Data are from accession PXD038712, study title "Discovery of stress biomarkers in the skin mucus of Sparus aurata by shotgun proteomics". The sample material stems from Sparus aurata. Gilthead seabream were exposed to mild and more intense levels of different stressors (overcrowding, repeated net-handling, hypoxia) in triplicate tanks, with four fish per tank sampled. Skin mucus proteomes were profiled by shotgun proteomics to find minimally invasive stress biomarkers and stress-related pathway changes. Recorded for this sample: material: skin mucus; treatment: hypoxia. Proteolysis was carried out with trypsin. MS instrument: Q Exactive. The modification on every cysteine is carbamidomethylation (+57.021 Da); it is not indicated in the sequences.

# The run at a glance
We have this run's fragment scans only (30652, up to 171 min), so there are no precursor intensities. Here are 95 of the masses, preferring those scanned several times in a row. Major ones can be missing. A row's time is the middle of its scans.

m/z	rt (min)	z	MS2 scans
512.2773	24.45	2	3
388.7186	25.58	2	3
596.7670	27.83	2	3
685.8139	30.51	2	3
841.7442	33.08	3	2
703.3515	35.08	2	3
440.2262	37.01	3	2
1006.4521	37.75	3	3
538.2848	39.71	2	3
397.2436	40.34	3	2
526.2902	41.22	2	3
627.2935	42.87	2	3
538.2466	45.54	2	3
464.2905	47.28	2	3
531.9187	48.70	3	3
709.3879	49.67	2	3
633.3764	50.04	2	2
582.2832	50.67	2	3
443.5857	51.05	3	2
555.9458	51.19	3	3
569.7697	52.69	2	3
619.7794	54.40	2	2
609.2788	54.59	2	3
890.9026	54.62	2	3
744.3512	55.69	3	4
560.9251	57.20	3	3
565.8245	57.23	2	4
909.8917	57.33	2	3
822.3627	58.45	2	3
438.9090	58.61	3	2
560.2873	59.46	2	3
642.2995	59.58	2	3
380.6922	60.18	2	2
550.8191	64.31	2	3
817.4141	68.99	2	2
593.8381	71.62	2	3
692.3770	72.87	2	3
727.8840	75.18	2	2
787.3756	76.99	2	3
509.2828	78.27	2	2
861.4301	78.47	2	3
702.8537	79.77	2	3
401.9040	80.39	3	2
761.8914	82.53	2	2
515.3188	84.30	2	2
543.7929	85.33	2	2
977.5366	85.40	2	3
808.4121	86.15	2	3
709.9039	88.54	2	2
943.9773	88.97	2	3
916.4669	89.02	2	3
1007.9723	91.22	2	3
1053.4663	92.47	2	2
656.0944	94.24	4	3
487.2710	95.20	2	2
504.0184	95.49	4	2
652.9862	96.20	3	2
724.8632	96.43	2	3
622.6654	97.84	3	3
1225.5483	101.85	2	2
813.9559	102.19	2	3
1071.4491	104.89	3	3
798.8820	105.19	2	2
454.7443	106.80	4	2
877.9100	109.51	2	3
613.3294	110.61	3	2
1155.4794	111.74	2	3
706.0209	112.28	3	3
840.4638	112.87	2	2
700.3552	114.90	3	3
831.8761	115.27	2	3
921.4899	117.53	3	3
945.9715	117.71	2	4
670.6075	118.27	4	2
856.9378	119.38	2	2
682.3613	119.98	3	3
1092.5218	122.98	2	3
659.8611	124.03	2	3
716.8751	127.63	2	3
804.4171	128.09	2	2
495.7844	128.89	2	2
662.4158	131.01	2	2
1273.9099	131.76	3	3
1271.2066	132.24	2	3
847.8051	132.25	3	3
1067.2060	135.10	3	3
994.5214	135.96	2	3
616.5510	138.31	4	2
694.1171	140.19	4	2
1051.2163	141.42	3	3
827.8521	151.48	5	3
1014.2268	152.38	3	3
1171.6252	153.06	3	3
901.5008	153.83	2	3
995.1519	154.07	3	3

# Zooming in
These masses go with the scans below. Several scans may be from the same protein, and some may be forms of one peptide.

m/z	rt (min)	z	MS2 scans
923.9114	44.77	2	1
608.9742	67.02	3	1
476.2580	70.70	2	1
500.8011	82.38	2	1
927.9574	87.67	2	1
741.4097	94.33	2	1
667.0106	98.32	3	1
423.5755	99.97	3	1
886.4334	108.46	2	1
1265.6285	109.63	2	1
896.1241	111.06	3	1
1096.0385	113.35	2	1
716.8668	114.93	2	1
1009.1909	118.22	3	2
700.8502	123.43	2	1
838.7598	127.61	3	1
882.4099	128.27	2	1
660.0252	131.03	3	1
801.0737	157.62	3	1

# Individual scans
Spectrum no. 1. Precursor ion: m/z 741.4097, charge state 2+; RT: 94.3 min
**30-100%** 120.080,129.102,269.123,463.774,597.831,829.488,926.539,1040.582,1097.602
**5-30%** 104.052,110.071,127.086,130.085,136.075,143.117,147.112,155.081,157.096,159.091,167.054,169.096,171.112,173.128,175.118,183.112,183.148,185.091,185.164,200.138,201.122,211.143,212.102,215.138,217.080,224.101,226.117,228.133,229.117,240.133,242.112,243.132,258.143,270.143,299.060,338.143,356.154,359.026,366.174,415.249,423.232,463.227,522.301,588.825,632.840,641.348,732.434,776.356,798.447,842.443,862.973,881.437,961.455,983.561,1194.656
Leading candidate: LSSPGGGPPPIVTFR (0.99)
Protein: Alpha-2-macroglobulin domain-containing protein (LOC115568597, A0A671V1M2)
Peaks accounted for:
- F immonium, 120.080
- int. PG-28, 127.086
- int. PG, 155.081
- int. SP-28, 157.096
- a2, 173.128
- y1, 175.118
- b2-18, 183.112
- int. PI-28, 183.148
- int. SP, 185.091
- b2, 201.122
- int. PI, 211.143
- int. PGG, 212.102
- int. SPG-18, 224.101
- int. SPG, 242.112
- int. PGGG, 269.123
- b3-18, 270.143
- int. PGGGP, 366.174
- y7^2, 415.249
- y3, 423.232
- int. PGGGPP, 463.227
- y8^2, 463.774
- y4, 522.301
- y12-18^2, 588.825
- y12^2, 597.831
- y13^2, 641.348
- y6, 732.434
- y7, 829.488
- y8, 926.539
- y9, 983.561
- y10, 1040.582
- y11, 1097.602
- y12, 1194.656

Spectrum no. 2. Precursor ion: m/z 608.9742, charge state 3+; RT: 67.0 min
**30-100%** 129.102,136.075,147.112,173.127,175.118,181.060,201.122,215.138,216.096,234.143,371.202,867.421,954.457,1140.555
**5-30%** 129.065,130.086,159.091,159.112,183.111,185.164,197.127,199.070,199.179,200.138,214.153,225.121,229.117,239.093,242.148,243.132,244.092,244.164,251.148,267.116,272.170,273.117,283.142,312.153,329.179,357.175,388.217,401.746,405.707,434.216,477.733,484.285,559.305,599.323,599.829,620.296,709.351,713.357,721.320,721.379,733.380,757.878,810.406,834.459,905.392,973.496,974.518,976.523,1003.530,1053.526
Leading candidate: SQGADLLSVSGPNDLHSK (0.99)
Protein: Lymphocyte antigen 75 (LY75, A0A671XYD7)
Peaks accounted for:
- y1-18, 129.102
- y1-17, 130.086
- y1, 147.112
- b2-17, 199.070
- b2, 216.096
- y2, 234.143
- int. GAD, 244.092
- b3, 273.117
- int. GADL, 357.175
- y3, 371.202
- y7^2, 405.707
- y8^2, 434.216
- y9^2, 477.733
- y4, 484.285
- y6, 713.357
- y7, 810.406
- y8, 867.421
- y9, 954.457
- y10, 1053.526
- y11, 1140.555

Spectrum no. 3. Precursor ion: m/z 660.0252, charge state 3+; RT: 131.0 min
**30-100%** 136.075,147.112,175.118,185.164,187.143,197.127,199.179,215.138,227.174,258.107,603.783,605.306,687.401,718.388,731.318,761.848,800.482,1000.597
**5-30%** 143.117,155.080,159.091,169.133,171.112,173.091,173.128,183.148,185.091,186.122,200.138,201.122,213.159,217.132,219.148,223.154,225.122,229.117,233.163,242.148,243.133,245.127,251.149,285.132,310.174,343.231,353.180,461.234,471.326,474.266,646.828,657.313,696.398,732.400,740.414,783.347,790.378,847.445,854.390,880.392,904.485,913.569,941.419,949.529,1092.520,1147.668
Leading candidate: EIQESPFFSLITDKPVK (0.99)
Protein: Uncharacterized LOC115594137 (si:dkey-250d21.1, A0A671VPK0)
Peaks accounted for:
- y1, 147.112
- a2, 215.138
- b2-18, 225.122
- b2, 243.133
- y3, 343.231
- b3-18, 353.180
- y4, 471.326
- y6, 687.401
- y12^2, 696.398
- y7, 800.482
- y8, 913.569
- y9, 1000.597
- y10, 1147.668

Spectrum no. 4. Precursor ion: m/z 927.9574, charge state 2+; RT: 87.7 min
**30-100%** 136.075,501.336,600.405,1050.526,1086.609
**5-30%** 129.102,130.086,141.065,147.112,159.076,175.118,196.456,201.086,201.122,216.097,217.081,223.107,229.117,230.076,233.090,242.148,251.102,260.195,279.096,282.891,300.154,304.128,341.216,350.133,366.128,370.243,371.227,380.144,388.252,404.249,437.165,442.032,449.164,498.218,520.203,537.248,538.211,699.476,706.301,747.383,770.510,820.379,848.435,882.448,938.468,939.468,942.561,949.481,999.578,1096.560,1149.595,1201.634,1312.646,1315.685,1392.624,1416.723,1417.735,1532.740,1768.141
Leading candidate: DLAENYVTTTPIDSSTK (0.90)
Protein: Signal-induced proliferation-associated 1 (SIPA1, A0A671YHT7)
Peaks accounted for:
- y1-18, 129.102
- y1-17, 130.086
- Y immonium, 136.075
- y1, 147.112
- a2, 201.122
- b2, 229.117
- b3, 300.154
- y5, 537.248
- b6, 706.301
- y7, 747.383
- y8, 848.435
- y9, 949.481
- y10, 1050.526
- y11, 1149.595
- y12, 1312.646

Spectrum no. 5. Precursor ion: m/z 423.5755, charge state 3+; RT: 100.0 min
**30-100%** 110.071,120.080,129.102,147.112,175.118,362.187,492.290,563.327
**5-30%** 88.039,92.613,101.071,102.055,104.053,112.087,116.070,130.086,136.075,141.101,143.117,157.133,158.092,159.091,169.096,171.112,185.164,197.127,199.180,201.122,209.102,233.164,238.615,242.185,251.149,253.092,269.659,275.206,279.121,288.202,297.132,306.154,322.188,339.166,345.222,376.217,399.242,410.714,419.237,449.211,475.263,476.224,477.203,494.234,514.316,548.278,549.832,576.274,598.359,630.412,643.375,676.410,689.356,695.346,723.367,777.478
Leading candidate: QLDHVIAFGLR (0.99)
Protein: Uncharacterized LOC115594137 (si:dkey-250d21.1, A0A671VPK0)
Peaks accounted for:
- D immonium, 88.039
- a1, 101.071
- H immonium, 110.071
- R-17 immonium, 112.087
- F immonium, 120.080
- int. GL-28, 143.117
- y1-17, 158.092
- int. GL, 171.112
- y1, 175.118
- b4-18^2, 238.615
- int. DH, 253.092
- y2, 288.202
- b3-18, 339.166
- y3, 345.222
- y4-17, 475.263
- b4-18, 476.224
- b4-17, 477.203
- y4, 492.290
- b4, 494.234
- y5, 563.327
- b5-17, 576.274
- y6, 676.410
- b6-17, 689.356

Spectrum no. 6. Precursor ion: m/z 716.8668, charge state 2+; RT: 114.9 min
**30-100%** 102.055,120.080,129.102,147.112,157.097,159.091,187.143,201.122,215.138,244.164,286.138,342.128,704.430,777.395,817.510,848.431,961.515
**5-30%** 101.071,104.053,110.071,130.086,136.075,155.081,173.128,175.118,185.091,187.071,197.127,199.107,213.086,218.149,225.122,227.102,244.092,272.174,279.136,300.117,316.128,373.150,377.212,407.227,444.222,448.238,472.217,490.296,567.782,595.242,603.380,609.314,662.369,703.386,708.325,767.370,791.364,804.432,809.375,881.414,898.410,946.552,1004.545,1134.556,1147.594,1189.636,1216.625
Leading candidate: VGEWLADTITEAK (0.99)
Protein: Apolipoprotein A-II (apoa2, A0A671WM58)
Peaks accounted for:
- E immonium, 102.055
- a2, 129.102
- y1-17, 130.086
- y1, 147.112
- b2, 157.097
- W immonium, 159.091
- y2-17, 201.122
- y2, 218.149
- b3, 286.138
- int. GEW, 373.150
- a4, 444.222
- y4, 448.238
- b4, 472.217
- y6, 662.369
- y7, 777.395
- y8, 848.431
- y9, 961.515
- y10, 1147.594

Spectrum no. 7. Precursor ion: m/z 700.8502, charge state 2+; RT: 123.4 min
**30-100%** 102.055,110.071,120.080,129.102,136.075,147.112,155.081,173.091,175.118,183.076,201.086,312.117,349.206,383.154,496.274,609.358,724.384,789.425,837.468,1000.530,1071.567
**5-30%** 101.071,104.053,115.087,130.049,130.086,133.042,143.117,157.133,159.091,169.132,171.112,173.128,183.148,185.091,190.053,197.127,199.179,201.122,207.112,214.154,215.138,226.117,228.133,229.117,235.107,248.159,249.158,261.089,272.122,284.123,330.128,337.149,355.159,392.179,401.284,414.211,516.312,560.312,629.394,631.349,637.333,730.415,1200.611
Leading candidate: EAEAYLDLFTTK (0.99)
Protein: KH domain-containing, RNA-binding, signal transduction-associated protein 1 (KHDRBS1, A0A671TK17)
Peaks accounted for:
- a1, 102.055
- F immonium, 120.080
- y1-18, 129.102
- y1-17, 130.086
- Y immonium, 136.075
- y1, 147.112
- a2, 173.091
- b2-18, 183.076
- b2, 201.086
- int. LD-28, 201.122
- int. AY-28, 207.112
- int. LD, 229.117
- int. AY, 235.107
- y2, 248.159
- int. AEA, 272.122
- b3-18, 312.117
- b3, 330.128
- y3, 349.206
- b4-18, 383.154
- int. YLD, 392.179
- y4, 496.274
- y5, 609.358
- y6, 724.384
- y7, 837.468
- y8, 1000.530
- y9, 1071.567
- y10, 1200.611

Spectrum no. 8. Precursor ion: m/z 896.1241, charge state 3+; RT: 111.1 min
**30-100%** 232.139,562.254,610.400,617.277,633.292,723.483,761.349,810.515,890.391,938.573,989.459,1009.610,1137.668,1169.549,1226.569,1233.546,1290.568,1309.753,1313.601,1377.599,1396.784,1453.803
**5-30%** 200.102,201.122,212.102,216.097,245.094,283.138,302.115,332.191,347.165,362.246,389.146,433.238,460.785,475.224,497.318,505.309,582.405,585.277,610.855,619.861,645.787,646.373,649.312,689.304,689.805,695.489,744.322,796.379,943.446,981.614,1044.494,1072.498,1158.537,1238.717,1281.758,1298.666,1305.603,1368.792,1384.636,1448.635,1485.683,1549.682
Leading candidate: RLLNLLSQAQTASGPM[+15.9949]VEQASQDGR (0.99)
Protein: Apolipoprotein A-II (apoa2, A0A671WM58)
Peaks accounted for:
- int. QA, 200.102
- int. LS, 201.122
- int. SQ, 216.097
- y2, 232.139
- int. PM[+15.9949], 245.094
- int. GPM[+15.9949], 302.115
- y3, 347.165
- b6^2, 362.246
- int. SGPM[+15.9949], 389.146
- b8-18^2, 460.785
- y4, 475.224
- b4, 497.318
- b9^2, 505.309
- y5, 562.254
- a5, 582.405
- y11-64^2, 585.277
- b5, 610.400
- b11-18^2, 610.855
- y11^2, 617.277
- b11^2, 619.861
- y6, 633.292
- y12^2, 645.787
- b12-18^2, 646.373
- y13^2, 689.304
- y13^2+i, 689.805
- a6, 695.489
- b6, 723.483
- y7-17, 744.322
- y7, 761.349
- b7, 810.515
- y8, 890.391
- b8, 938.573
- a9, 981.614
- y9, 989.459
- b9, 1009.610
- y10-64, 1072.498
- b10, 1137.668
- y11-64, 1169.549
- y12-64, 1226.569
- y11, 1233.546
- b11, 1238.717
- a12, 1281.758
- y12, 1290.568
- b12, 1309.753
- y13-64, 1313.601
- a13, 1368.792
- y13, 1377.599
- y14-64, 1384.636
- b13, 1396.784
- y14, 1448.635
- b14, 1453.803
- y15-64, 1485.683
- y15, 1549.682

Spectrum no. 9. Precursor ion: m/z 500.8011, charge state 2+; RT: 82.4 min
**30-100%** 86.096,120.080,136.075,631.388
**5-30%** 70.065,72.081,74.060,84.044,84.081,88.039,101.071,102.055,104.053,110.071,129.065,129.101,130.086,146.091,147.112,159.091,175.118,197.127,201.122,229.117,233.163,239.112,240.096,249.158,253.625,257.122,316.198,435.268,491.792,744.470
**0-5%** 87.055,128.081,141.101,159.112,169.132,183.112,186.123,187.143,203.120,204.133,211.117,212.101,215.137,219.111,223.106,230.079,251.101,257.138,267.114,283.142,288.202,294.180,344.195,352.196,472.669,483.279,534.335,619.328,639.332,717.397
Leading candidate: QQIPVFIR (0.99)
Protein: Uncharacterized LOC115594137 (si:dkey-250d21.1, A0A671VPK0)
Peaks accounted for:
- P immonium, 70.065
- V immonium, 72.081
- Q-17 immonium, 84.044
- L/I immonium, 86.096
- a1, 101.071
- F immonium, 120.080
- int. PV-28, 169.132
- y1, 175.118
- int. PV, 197.127
- b2-18, 239.112
- b2-17, 240.096
- b2, 257.122
- y2, 288.202
- y5^2, 316.198
- int. PVF, 344.195
- b3-18, 352.196
- y3, 435.268
- prec-18^2, 491.792
- y4, 534.335
- y5, 631.388
- y6, 744.470

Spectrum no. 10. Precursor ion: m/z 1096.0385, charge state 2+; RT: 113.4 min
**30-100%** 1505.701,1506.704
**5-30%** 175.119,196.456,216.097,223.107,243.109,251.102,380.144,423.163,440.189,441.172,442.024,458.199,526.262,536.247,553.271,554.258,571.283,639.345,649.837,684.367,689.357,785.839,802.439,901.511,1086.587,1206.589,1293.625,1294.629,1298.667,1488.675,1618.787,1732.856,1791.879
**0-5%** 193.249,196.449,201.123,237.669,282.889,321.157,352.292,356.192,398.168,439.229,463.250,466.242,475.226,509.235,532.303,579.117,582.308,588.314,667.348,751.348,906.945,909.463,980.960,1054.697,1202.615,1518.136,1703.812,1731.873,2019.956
Leading candidate: no reliable match

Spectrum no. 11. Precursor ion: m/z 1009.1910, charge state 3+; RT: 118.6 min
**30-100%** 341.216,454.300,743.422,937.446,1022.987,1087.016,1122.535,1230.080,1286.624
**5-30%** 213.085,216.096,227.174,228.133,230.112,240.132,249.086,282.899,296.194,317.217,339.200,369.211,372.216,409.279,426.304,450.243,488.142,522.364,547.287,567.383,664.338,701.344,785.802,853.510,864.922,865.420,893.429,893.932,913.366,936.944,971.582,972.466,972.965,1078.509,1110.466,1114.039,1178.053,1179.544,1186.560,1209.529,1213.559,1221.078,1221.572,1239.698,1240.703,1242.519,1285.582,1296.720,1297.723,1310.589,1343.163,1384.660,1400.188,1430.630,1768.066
Leading candidate: LLNLLSQAQTASGPMVEQASQDGRGQAVR (0.99)
Protein: Apolipoprotein A-II (apoa2, A0A671WM58)
Peaks accounted for:
- int. SQ, 216.096
- b2, 227.174
- int. LN, 228.133
- int. QT, 230.112
- b3, 341.216
- y7^2, 372.216
- a4, 426.304
- b4, 454.300
- b5, 567.383
- y13^2, 701.344
- y7, 743.422
- b8, 853.510
- y16^2, 864.922
- y16^2+i, 865.420
- y17^2, 893.429
- y17^2+i, 893.932
- y18^2, 936.944
- y18^2+i, 937.446
- y19^2, 972.466
- y19^2+i, 972.965
- y20^2, 1022.987
- y21-17^2, 1078.509
- y21^2, 1087.016
- y22^2, 1122.535
- y23-17^2, 1178.053
- y23^2, 1186.560
- y24-18^2, 1221.078
- y24-17^2, 1221.572
- y24^2, 1230.080
- y25^2, 1286.624
- y26^2, 1343.163
- y13-17, 1384.660
- y27^2, 1400.188

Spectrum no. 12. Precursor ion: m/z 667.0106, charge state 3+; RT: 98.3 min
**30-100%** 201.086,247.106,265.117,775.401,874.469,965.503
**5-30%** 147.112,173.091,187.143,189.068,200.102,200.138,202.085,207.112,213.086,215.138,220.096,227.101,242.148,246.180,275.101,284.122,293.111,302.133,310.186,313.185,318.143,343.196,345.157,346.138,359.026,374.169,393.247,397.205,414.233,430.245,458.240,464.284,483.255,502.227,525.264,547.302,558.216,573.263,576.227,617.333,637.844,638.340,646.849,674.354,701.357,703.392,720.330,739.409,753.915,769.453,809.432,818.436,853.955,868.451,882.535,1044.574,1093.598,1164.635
Leading candidate: EYAETLQAKPEFQAFVK (0.99)
Protein: Apolipoprotein A-II (apoa2, A0A671WM58)
Peaks accounted for:
- y1, 147.112
- int. AE-28, 173.091
- int. TL-28, 187.143
- int. QA, 200.102
- int. AK, 200.138
- int. AE, 201.086
- int. TL, 215.138
- int. PE, 227.101
- int. LQ, 242.148
- y2, 246.180
- a2, 265.117
- b2-18, 275.101
- int. AET-18, 284.122
- b2, 293.111
- int. AET, 302.133
- int. LQA, 313.185
- int. TLQ, 343.196
- b3-18, 346.138
- int. PEF, 374.169
- y3, 393.247
- int. TLQA, 414.233
- y4, 464.284
- y8^2, 483.255
- int. PEFQ, 502.227
- y9^2, 547.302
- int. PEFQA, 573.263
- b5-18, 576.227
- y11-18^2, 637.844
- y11-17^2, 638.340
- y11^2, 646.849
- y12^2, 703.392
- int. PEFQAF, 720.330
- y6, 739.409
- y13^2, 753.915
- y14-18^2, 809.432
- y14^2, 818.436
- y15^2, 853.955
- y7, 868.451
- y8, 965.503
- y9, 1093.598
- y10, 1164.635

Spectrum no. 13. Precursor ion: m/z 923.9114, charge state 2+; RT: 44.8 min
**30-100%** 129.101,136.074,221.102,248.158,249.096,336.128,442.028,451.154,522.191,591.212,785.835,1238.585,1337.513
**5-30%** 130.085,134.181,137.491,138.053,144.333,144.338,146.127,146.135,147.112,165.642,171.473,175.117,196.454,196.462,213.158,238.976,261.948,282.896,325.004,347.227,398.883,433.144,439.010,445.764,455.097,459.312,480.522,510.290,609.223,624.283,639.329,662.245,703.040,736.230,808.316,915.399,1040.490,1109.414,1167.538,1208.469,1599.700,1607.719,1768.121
Leading candidate: [-17.0265]-QHSDASAQDGEVEYVTK (0.99)
Protein: Uncharacterized LOC115594137 (si:dkey-250d21.1, A0A671VPK0)
Peaks accounted for:
- y1-18, 129.101
- y1-17, 130.085
- Y immonium, 136.074
- y1, 147.112
- a2, 221.102
- y2, 248.158
- b2, 249.096
- b3, 336.128
- y3, 347.227
- b4-18, 433.144
- b4, 451.154
- y4, 510.290
- b5, 522.191
- b6-18, 591.212
- b6, 609.223
- y5, 639.329
- b7-18, 662.245
- b8, 808.316
- b11, 1109.414
- y10, 1167.538
- b12, 1208.469
- y11, 1238.585
- b13, 1337.513

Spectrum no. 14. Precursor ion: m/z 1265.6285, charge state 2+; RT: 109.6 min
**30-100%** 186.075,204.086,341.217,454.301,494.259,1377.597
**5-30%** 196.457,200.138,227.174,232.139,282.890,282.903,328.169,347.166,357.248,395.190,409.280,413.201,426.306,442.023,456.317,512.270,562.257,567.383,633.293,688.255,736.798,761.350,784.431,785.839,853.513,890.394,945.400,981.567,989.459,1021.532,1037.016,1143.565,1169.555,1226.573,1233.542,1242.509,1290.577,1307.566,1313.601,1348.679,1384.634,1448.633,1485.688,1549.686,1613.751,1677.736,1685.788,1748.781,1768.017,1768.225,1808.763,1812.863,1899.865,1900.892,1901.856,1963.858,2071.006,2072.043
Relative to scan 8, this peptide measures about 156.11 Da lighter. The peaks in common include scan 8's y7, y8, y9, y11, y12, y13, y14 and y15. Shifted by that mass: scan 8's b4 to 341.217 (b3 here), b5 to 454.301 (b4 here), b6 to 567.383 (b5 here), b9 to 853.513 (b8 here), b10 to 981.567 (b9 here).
Leading candidate: LLNLLSQAQTASGPM[+15.9949]VEQASQDGR (0.99)
Protein: Apolipoprotein A-II (apoa2, A0A671WM58)
Peaks accounted for:
- b2, 227.174
- y2, 232.139
- b3, 341.217
- y3, 347.166
- a4, 426.306
- b4, 454.301
- y5, 562.257
- b5, 567.383
- y6, 633.293
- y7, 761.350
- b8, 853.513
- y8, 890.394
- b9, 981.567
- y9, 989.459
- y11-64, 1169.555
- y12-64, 1226.573
- y11, 1233.542
- y12, 1290.577
- y13-64, 1313.601
- y13, 1377.597
- y14-64, 1384.634
- y14, 1448.633
- y15-64, 1485.688
- y15, 1549.686
- y16-64, 1613.751
- y16, 1677.736
- y17, 1748.781
- y19-64, 1899.865
- y19, 1963.858

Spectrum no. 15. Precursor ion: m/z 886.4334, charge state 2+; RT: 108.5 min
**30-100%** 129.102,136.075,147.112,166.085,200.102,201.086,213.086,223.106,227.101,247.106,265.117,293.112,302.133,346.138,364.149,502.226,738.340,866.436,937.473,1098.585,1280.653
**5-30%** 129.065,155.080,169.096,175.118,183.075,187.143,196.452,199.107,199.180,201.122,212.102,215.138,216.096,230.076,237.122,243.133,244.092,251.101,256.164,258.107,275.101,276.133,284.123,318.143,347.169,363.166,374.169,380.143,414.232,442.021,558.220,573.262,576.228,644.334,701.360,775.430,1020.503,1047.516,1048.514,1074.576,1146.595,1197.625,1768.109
Relative to scan 12, the neutral mass is about 227.16 Da lighter. Recurring here: scan 12's b2. Moved by the same mass: that scan's y3 to 166.085 (y1 here), y4 to 237.122 (y2 here), y8 to 738.340 (y6 here), y9 to 866.436 (y7 here), y10 to 937.473 (y8 here).
Leading candidate: EYAETLQAKPEFQAF (0.99)
Protein: Apolipoprotein A-II (apoa2, A0A671WM58)
Peaks accounted for:
- Y immonium, 136.075
- y1, 166.085
- y2, 237.122
- a2, 265.117
- b2-18, 275.101
- int. AET-18, 284.123
- b2, 293.112
- int. AET, 302.133
- b3-18, 346.138
- y3-18, 347.169
- b3, 364.149
- int. PEF, 374.169
- int. TLQA, 414.232
- int. PEFQ, 502.226
- int. PEFQA, 573.262
- b5-18, 576.228
- y6, 738.340
- y7, 866.436
- y8, 937.473
- y9-18, 1047.516
- y9-17, 1048.514

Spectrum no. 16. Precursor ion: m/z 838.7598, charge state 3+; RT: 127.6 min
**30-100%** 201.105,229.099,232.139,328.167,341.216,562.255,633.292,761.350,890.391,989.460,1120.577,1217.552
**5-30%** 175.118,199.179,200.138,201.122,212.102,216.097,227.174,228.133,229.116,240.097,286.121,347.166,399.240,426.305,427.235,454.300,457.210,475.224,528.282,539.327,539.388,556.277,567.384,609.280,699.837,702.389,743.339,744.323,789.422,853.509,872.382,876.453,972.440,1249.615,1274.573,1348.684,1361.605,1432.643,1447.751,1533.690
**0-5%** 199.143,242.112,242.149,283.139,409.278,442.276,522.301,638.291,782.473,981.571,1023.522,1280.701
Against scan 14, this peptide measures about 15.98 Da lighter. Shared peaks include that scan's b9, y2, y3, y5, y6, y7, y8 and y9. Moved by the same mass: that scan's y11 to 1217.552, y12 to 1274.573, y13 to 1361.605, y14 to 1432.643, y15 to 1533.690.
Leading candidate: LLNLLSQAQTASGPMVEQASQDGR (0.99)
Protein: Apolipoprotein A-II (apoa2, A0A671WM58)
Peaks accounted for:
- y1, 175.118
- a2, 199.179
- int. LN-28, 200.138
- int. PM-28, 201.105
- int. LS, 201.122
- int. SQ, 216.097
- b2, 227.174
- int. LN, 228.133
- int. PM, 229.099
- int. VE, 229.116
- y2, 232.139
- int. SGP, 242.112
- int. GPM, 286.121
- int. PMV, 328.167
- b3, 341.216
- y3, 347.166
- a4, 426.305
- b4, 454.300
- y4-18, 457.210
- y4, 475.224
- a5, 539.388
- y5, 562.255
- b5, 567.384
- y11^2, 609.280
- y6, 633.292
- y7-18, 743.339
- y7-17, 744.323
- y7, 761.350
- b7, 782.473
- b8, 853.509
- y8-18, 872.382
- y8, 890.391
- y9-17, 972.440
- b9, 981.571
- y9, 989.460
- y11, 1217.552
- y12, 1274.573
- y13, 1361.605
- y14, 1432.643
- y15, 1533.690

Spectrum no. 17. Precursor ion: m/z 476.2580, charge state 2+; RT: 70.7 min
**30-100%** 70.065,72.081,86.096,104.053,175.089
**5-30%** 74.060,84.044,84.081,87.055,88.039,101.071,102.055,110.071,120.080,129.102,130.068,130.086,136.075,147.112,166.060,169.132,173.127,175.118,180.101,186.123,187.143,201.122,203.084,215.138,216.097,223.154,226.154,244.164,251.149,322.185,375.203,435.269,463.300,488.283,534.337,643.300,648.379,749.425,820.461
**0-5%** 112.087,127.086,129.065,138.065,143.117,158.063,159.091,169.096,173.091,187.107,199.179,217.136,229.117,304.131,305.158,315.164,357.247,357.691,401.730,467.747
Leading candidate: MATNVLFR (0.99)
Protein: Alpha-2-macroglobulin domain-containing protein (LOC115568597, A0A671V1M2)
Peaks accounted for:
- V immonium, 72.081
- T immonium, 74.060
- L/I immonium, 86.096
- N immonium, 87.055
- M immonium, 104.053
- R-17 immonium, 112.087
- F immonium, 120.080
- int. AT, 173.091
- a2, 175.089
- y1, 175.118
- b2, 203.084
- int. TN, 216.097
- b3, 304.131
- y2-17, 305.158
- int. TNV, 315.164
- y2, 322.185
- y7-18^2, 401.730
- y3, 435.269
- prec-17^2, 467.747
- y4, 534.337
- y5, 648.379
- y6, 749.425
- y7, 820.461

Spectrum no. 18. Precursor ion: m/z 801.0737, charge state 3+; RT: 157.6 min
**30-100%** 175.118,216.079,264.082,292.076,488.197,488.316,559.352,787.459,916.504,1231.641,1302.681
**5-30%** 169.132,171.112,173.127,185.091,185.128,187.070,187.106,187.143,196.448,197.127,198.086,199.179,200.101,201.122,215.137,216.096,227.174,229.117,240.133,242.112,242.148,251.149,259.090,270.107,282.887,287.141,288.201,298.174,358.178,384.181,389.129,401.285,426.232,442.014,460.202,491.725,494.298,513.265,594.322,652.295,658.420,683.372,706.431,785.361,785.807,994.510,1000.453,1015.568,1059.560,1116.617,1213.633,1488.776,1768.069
Leading candidate: CMPVPSIQSVADTVEEVASLLR (0.99)
Protein: Uncharacterized LOC115594137 (si:dkey-250d21.1, A0A671VPK0)
Peaks accounted for:
- int. PV-28, 169.132
- int. VA, 171.112
- int. SI-28, 173.127
- y1, 175.118
- int. PS, 185.091
- int. AD, 187.070
- int. SV, 187.106
- int. PV, 197.127
- int. QS-18, 198.086
- int. LL-28, 199.179
- int. SI, 201.122
- int. QS, 216.096
- int. LL, 227.174
- int. VE, 229.117
- int. IQ, 242.148
- int. EE, 259.090
- a2, 264.082
- y2, 288.201
- b2, 292.076
- int. PSI, 298.174
- b3, 389.129
- y3, 401.285
- int. PSIQ, 426.232
- a4, 460.202
- b4, 488.197
- y4, 488.316
- int. PSIQS, 513.265
- y5, 559.352
- y6, 658.420
- b7, 785.361
- y7, 787.459
- y8, 916.504
- b9, 1000.453
- y9, 1015.568
- y10, 1116.617
- y11-18, 1213.633
- y11, 1231.641
- y12, 1302.681
- y14, 1488.776

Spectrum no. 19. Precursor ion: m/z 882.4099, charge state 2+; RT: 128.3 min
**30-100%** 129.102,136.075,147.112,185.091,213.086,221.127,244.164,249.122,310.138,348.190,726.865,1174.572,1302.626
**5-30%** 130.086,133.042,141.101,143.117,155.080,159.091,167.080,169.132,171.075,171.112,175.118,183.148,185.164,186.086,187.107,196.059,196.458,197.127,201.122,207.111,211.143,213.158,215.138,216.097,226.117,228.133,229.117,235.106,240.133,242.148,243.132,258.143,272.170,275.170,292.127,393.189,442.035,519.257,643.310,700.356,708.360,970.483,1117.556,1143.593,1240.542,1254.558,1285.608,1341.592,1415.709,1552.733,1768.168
Leading candidate: DPPITYETFYFDQK (0.90)
Protein: Lysosomal Pro-X carboxypeptidase (PRCP, A0A671TDH1)
Peaks accounted for:
- y1-18, 129.102
- y1-17, 130.086
- Y immonium, 136.075
- y1, 147.112
- a2, 185.091
- b2, 213.086
- y2-17, 258.143
- y2, 275.170
- b3-18, 292.127
- b3, 310.138
- y4-18, 519.257
- y9, 1240.542
- y10, 1341.592

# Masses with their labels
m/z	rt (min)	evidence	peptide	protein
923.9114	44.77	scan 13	[-17.0265]-QHSDASAQDGEVEYVTK	si:dkey-250d21.1
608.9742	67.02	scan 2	SQGADLLSVSGPNDLHSK	LY75
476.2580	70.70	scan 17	MATNVLFR	Alpha-2-macroglobulin domain-containing protein (A0A671V1M2)
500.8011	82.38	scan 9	QQIPVFIR	si:dkey-250d21.1
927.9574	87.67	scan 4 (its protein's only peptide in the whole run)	DLAENYVTTTPIDSSTK	SIPA1 (rests on one peptide)
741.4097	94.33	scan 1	LSSPGGGPPPIVTFR	Alpha-2-macroglobulin domain-containing protein (A0A671V1M2)
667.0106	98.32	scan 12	EYAETLQAKPEFQAFVK	apoa2
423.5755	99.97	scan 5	QLDHVIAFGLR	si:dkey-250d21.1
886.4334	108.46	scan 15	EYAETLQAKPEFQAF	apoa2
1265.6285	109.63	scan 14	LLNLLSQAQTASGPM[+15.9949]VEQASQDGR	apoa2
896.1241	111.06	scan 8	RLLNLLSQAQTASGPM[+15.9949]VEQASQDGR	apoa2
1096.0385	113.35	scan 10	no label	-
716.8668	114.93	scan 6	VGEWLADTITEAK	apoa2
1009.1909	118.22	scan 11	LLNLLSQAQTASGPMVEQASQDGRGQAVR	apoa2
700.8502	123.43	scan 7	EAEAYLDLFTTK	KHDRBS1
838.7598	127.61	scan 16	LLNLLSQAQTASGPMVEQASQDGR	apoa2
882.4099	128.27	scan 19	DPPITYETFYFDQK	PRCP
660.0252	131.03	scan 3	EIQESPFFSLITDKPVK	si:dkey-250d21.1
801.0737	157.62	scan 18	CMPVPSIQSVADTVEEVASLLR	si:dkey-250d21.1

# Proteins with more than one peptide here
- Scans 1 and 17: 2 peptides of Alpha-2-macroglobulin domain-containing protein (LOC115568597, A0A671V1M2). These scans cover residues 616-623 and 658-672 of its 1386 residues.
- Scans 3, 5, 9, 13 and 18: 5 peptides of Uncharacterized LOC115594137 (si:dkey-250d21.1, A0A671VPK0). These scans cover residues 247-254, 344-365, 789-805, 972-982 and 1444-1460 of its 2448 residues.
- Scans 6, 8, 11, 12, 14, 15 and 16: 6 peptides of Apolipoprotein A-II (apoa2, A0A671WM58). These scans cover residues 76-122 and 154-166 of its 176 residues.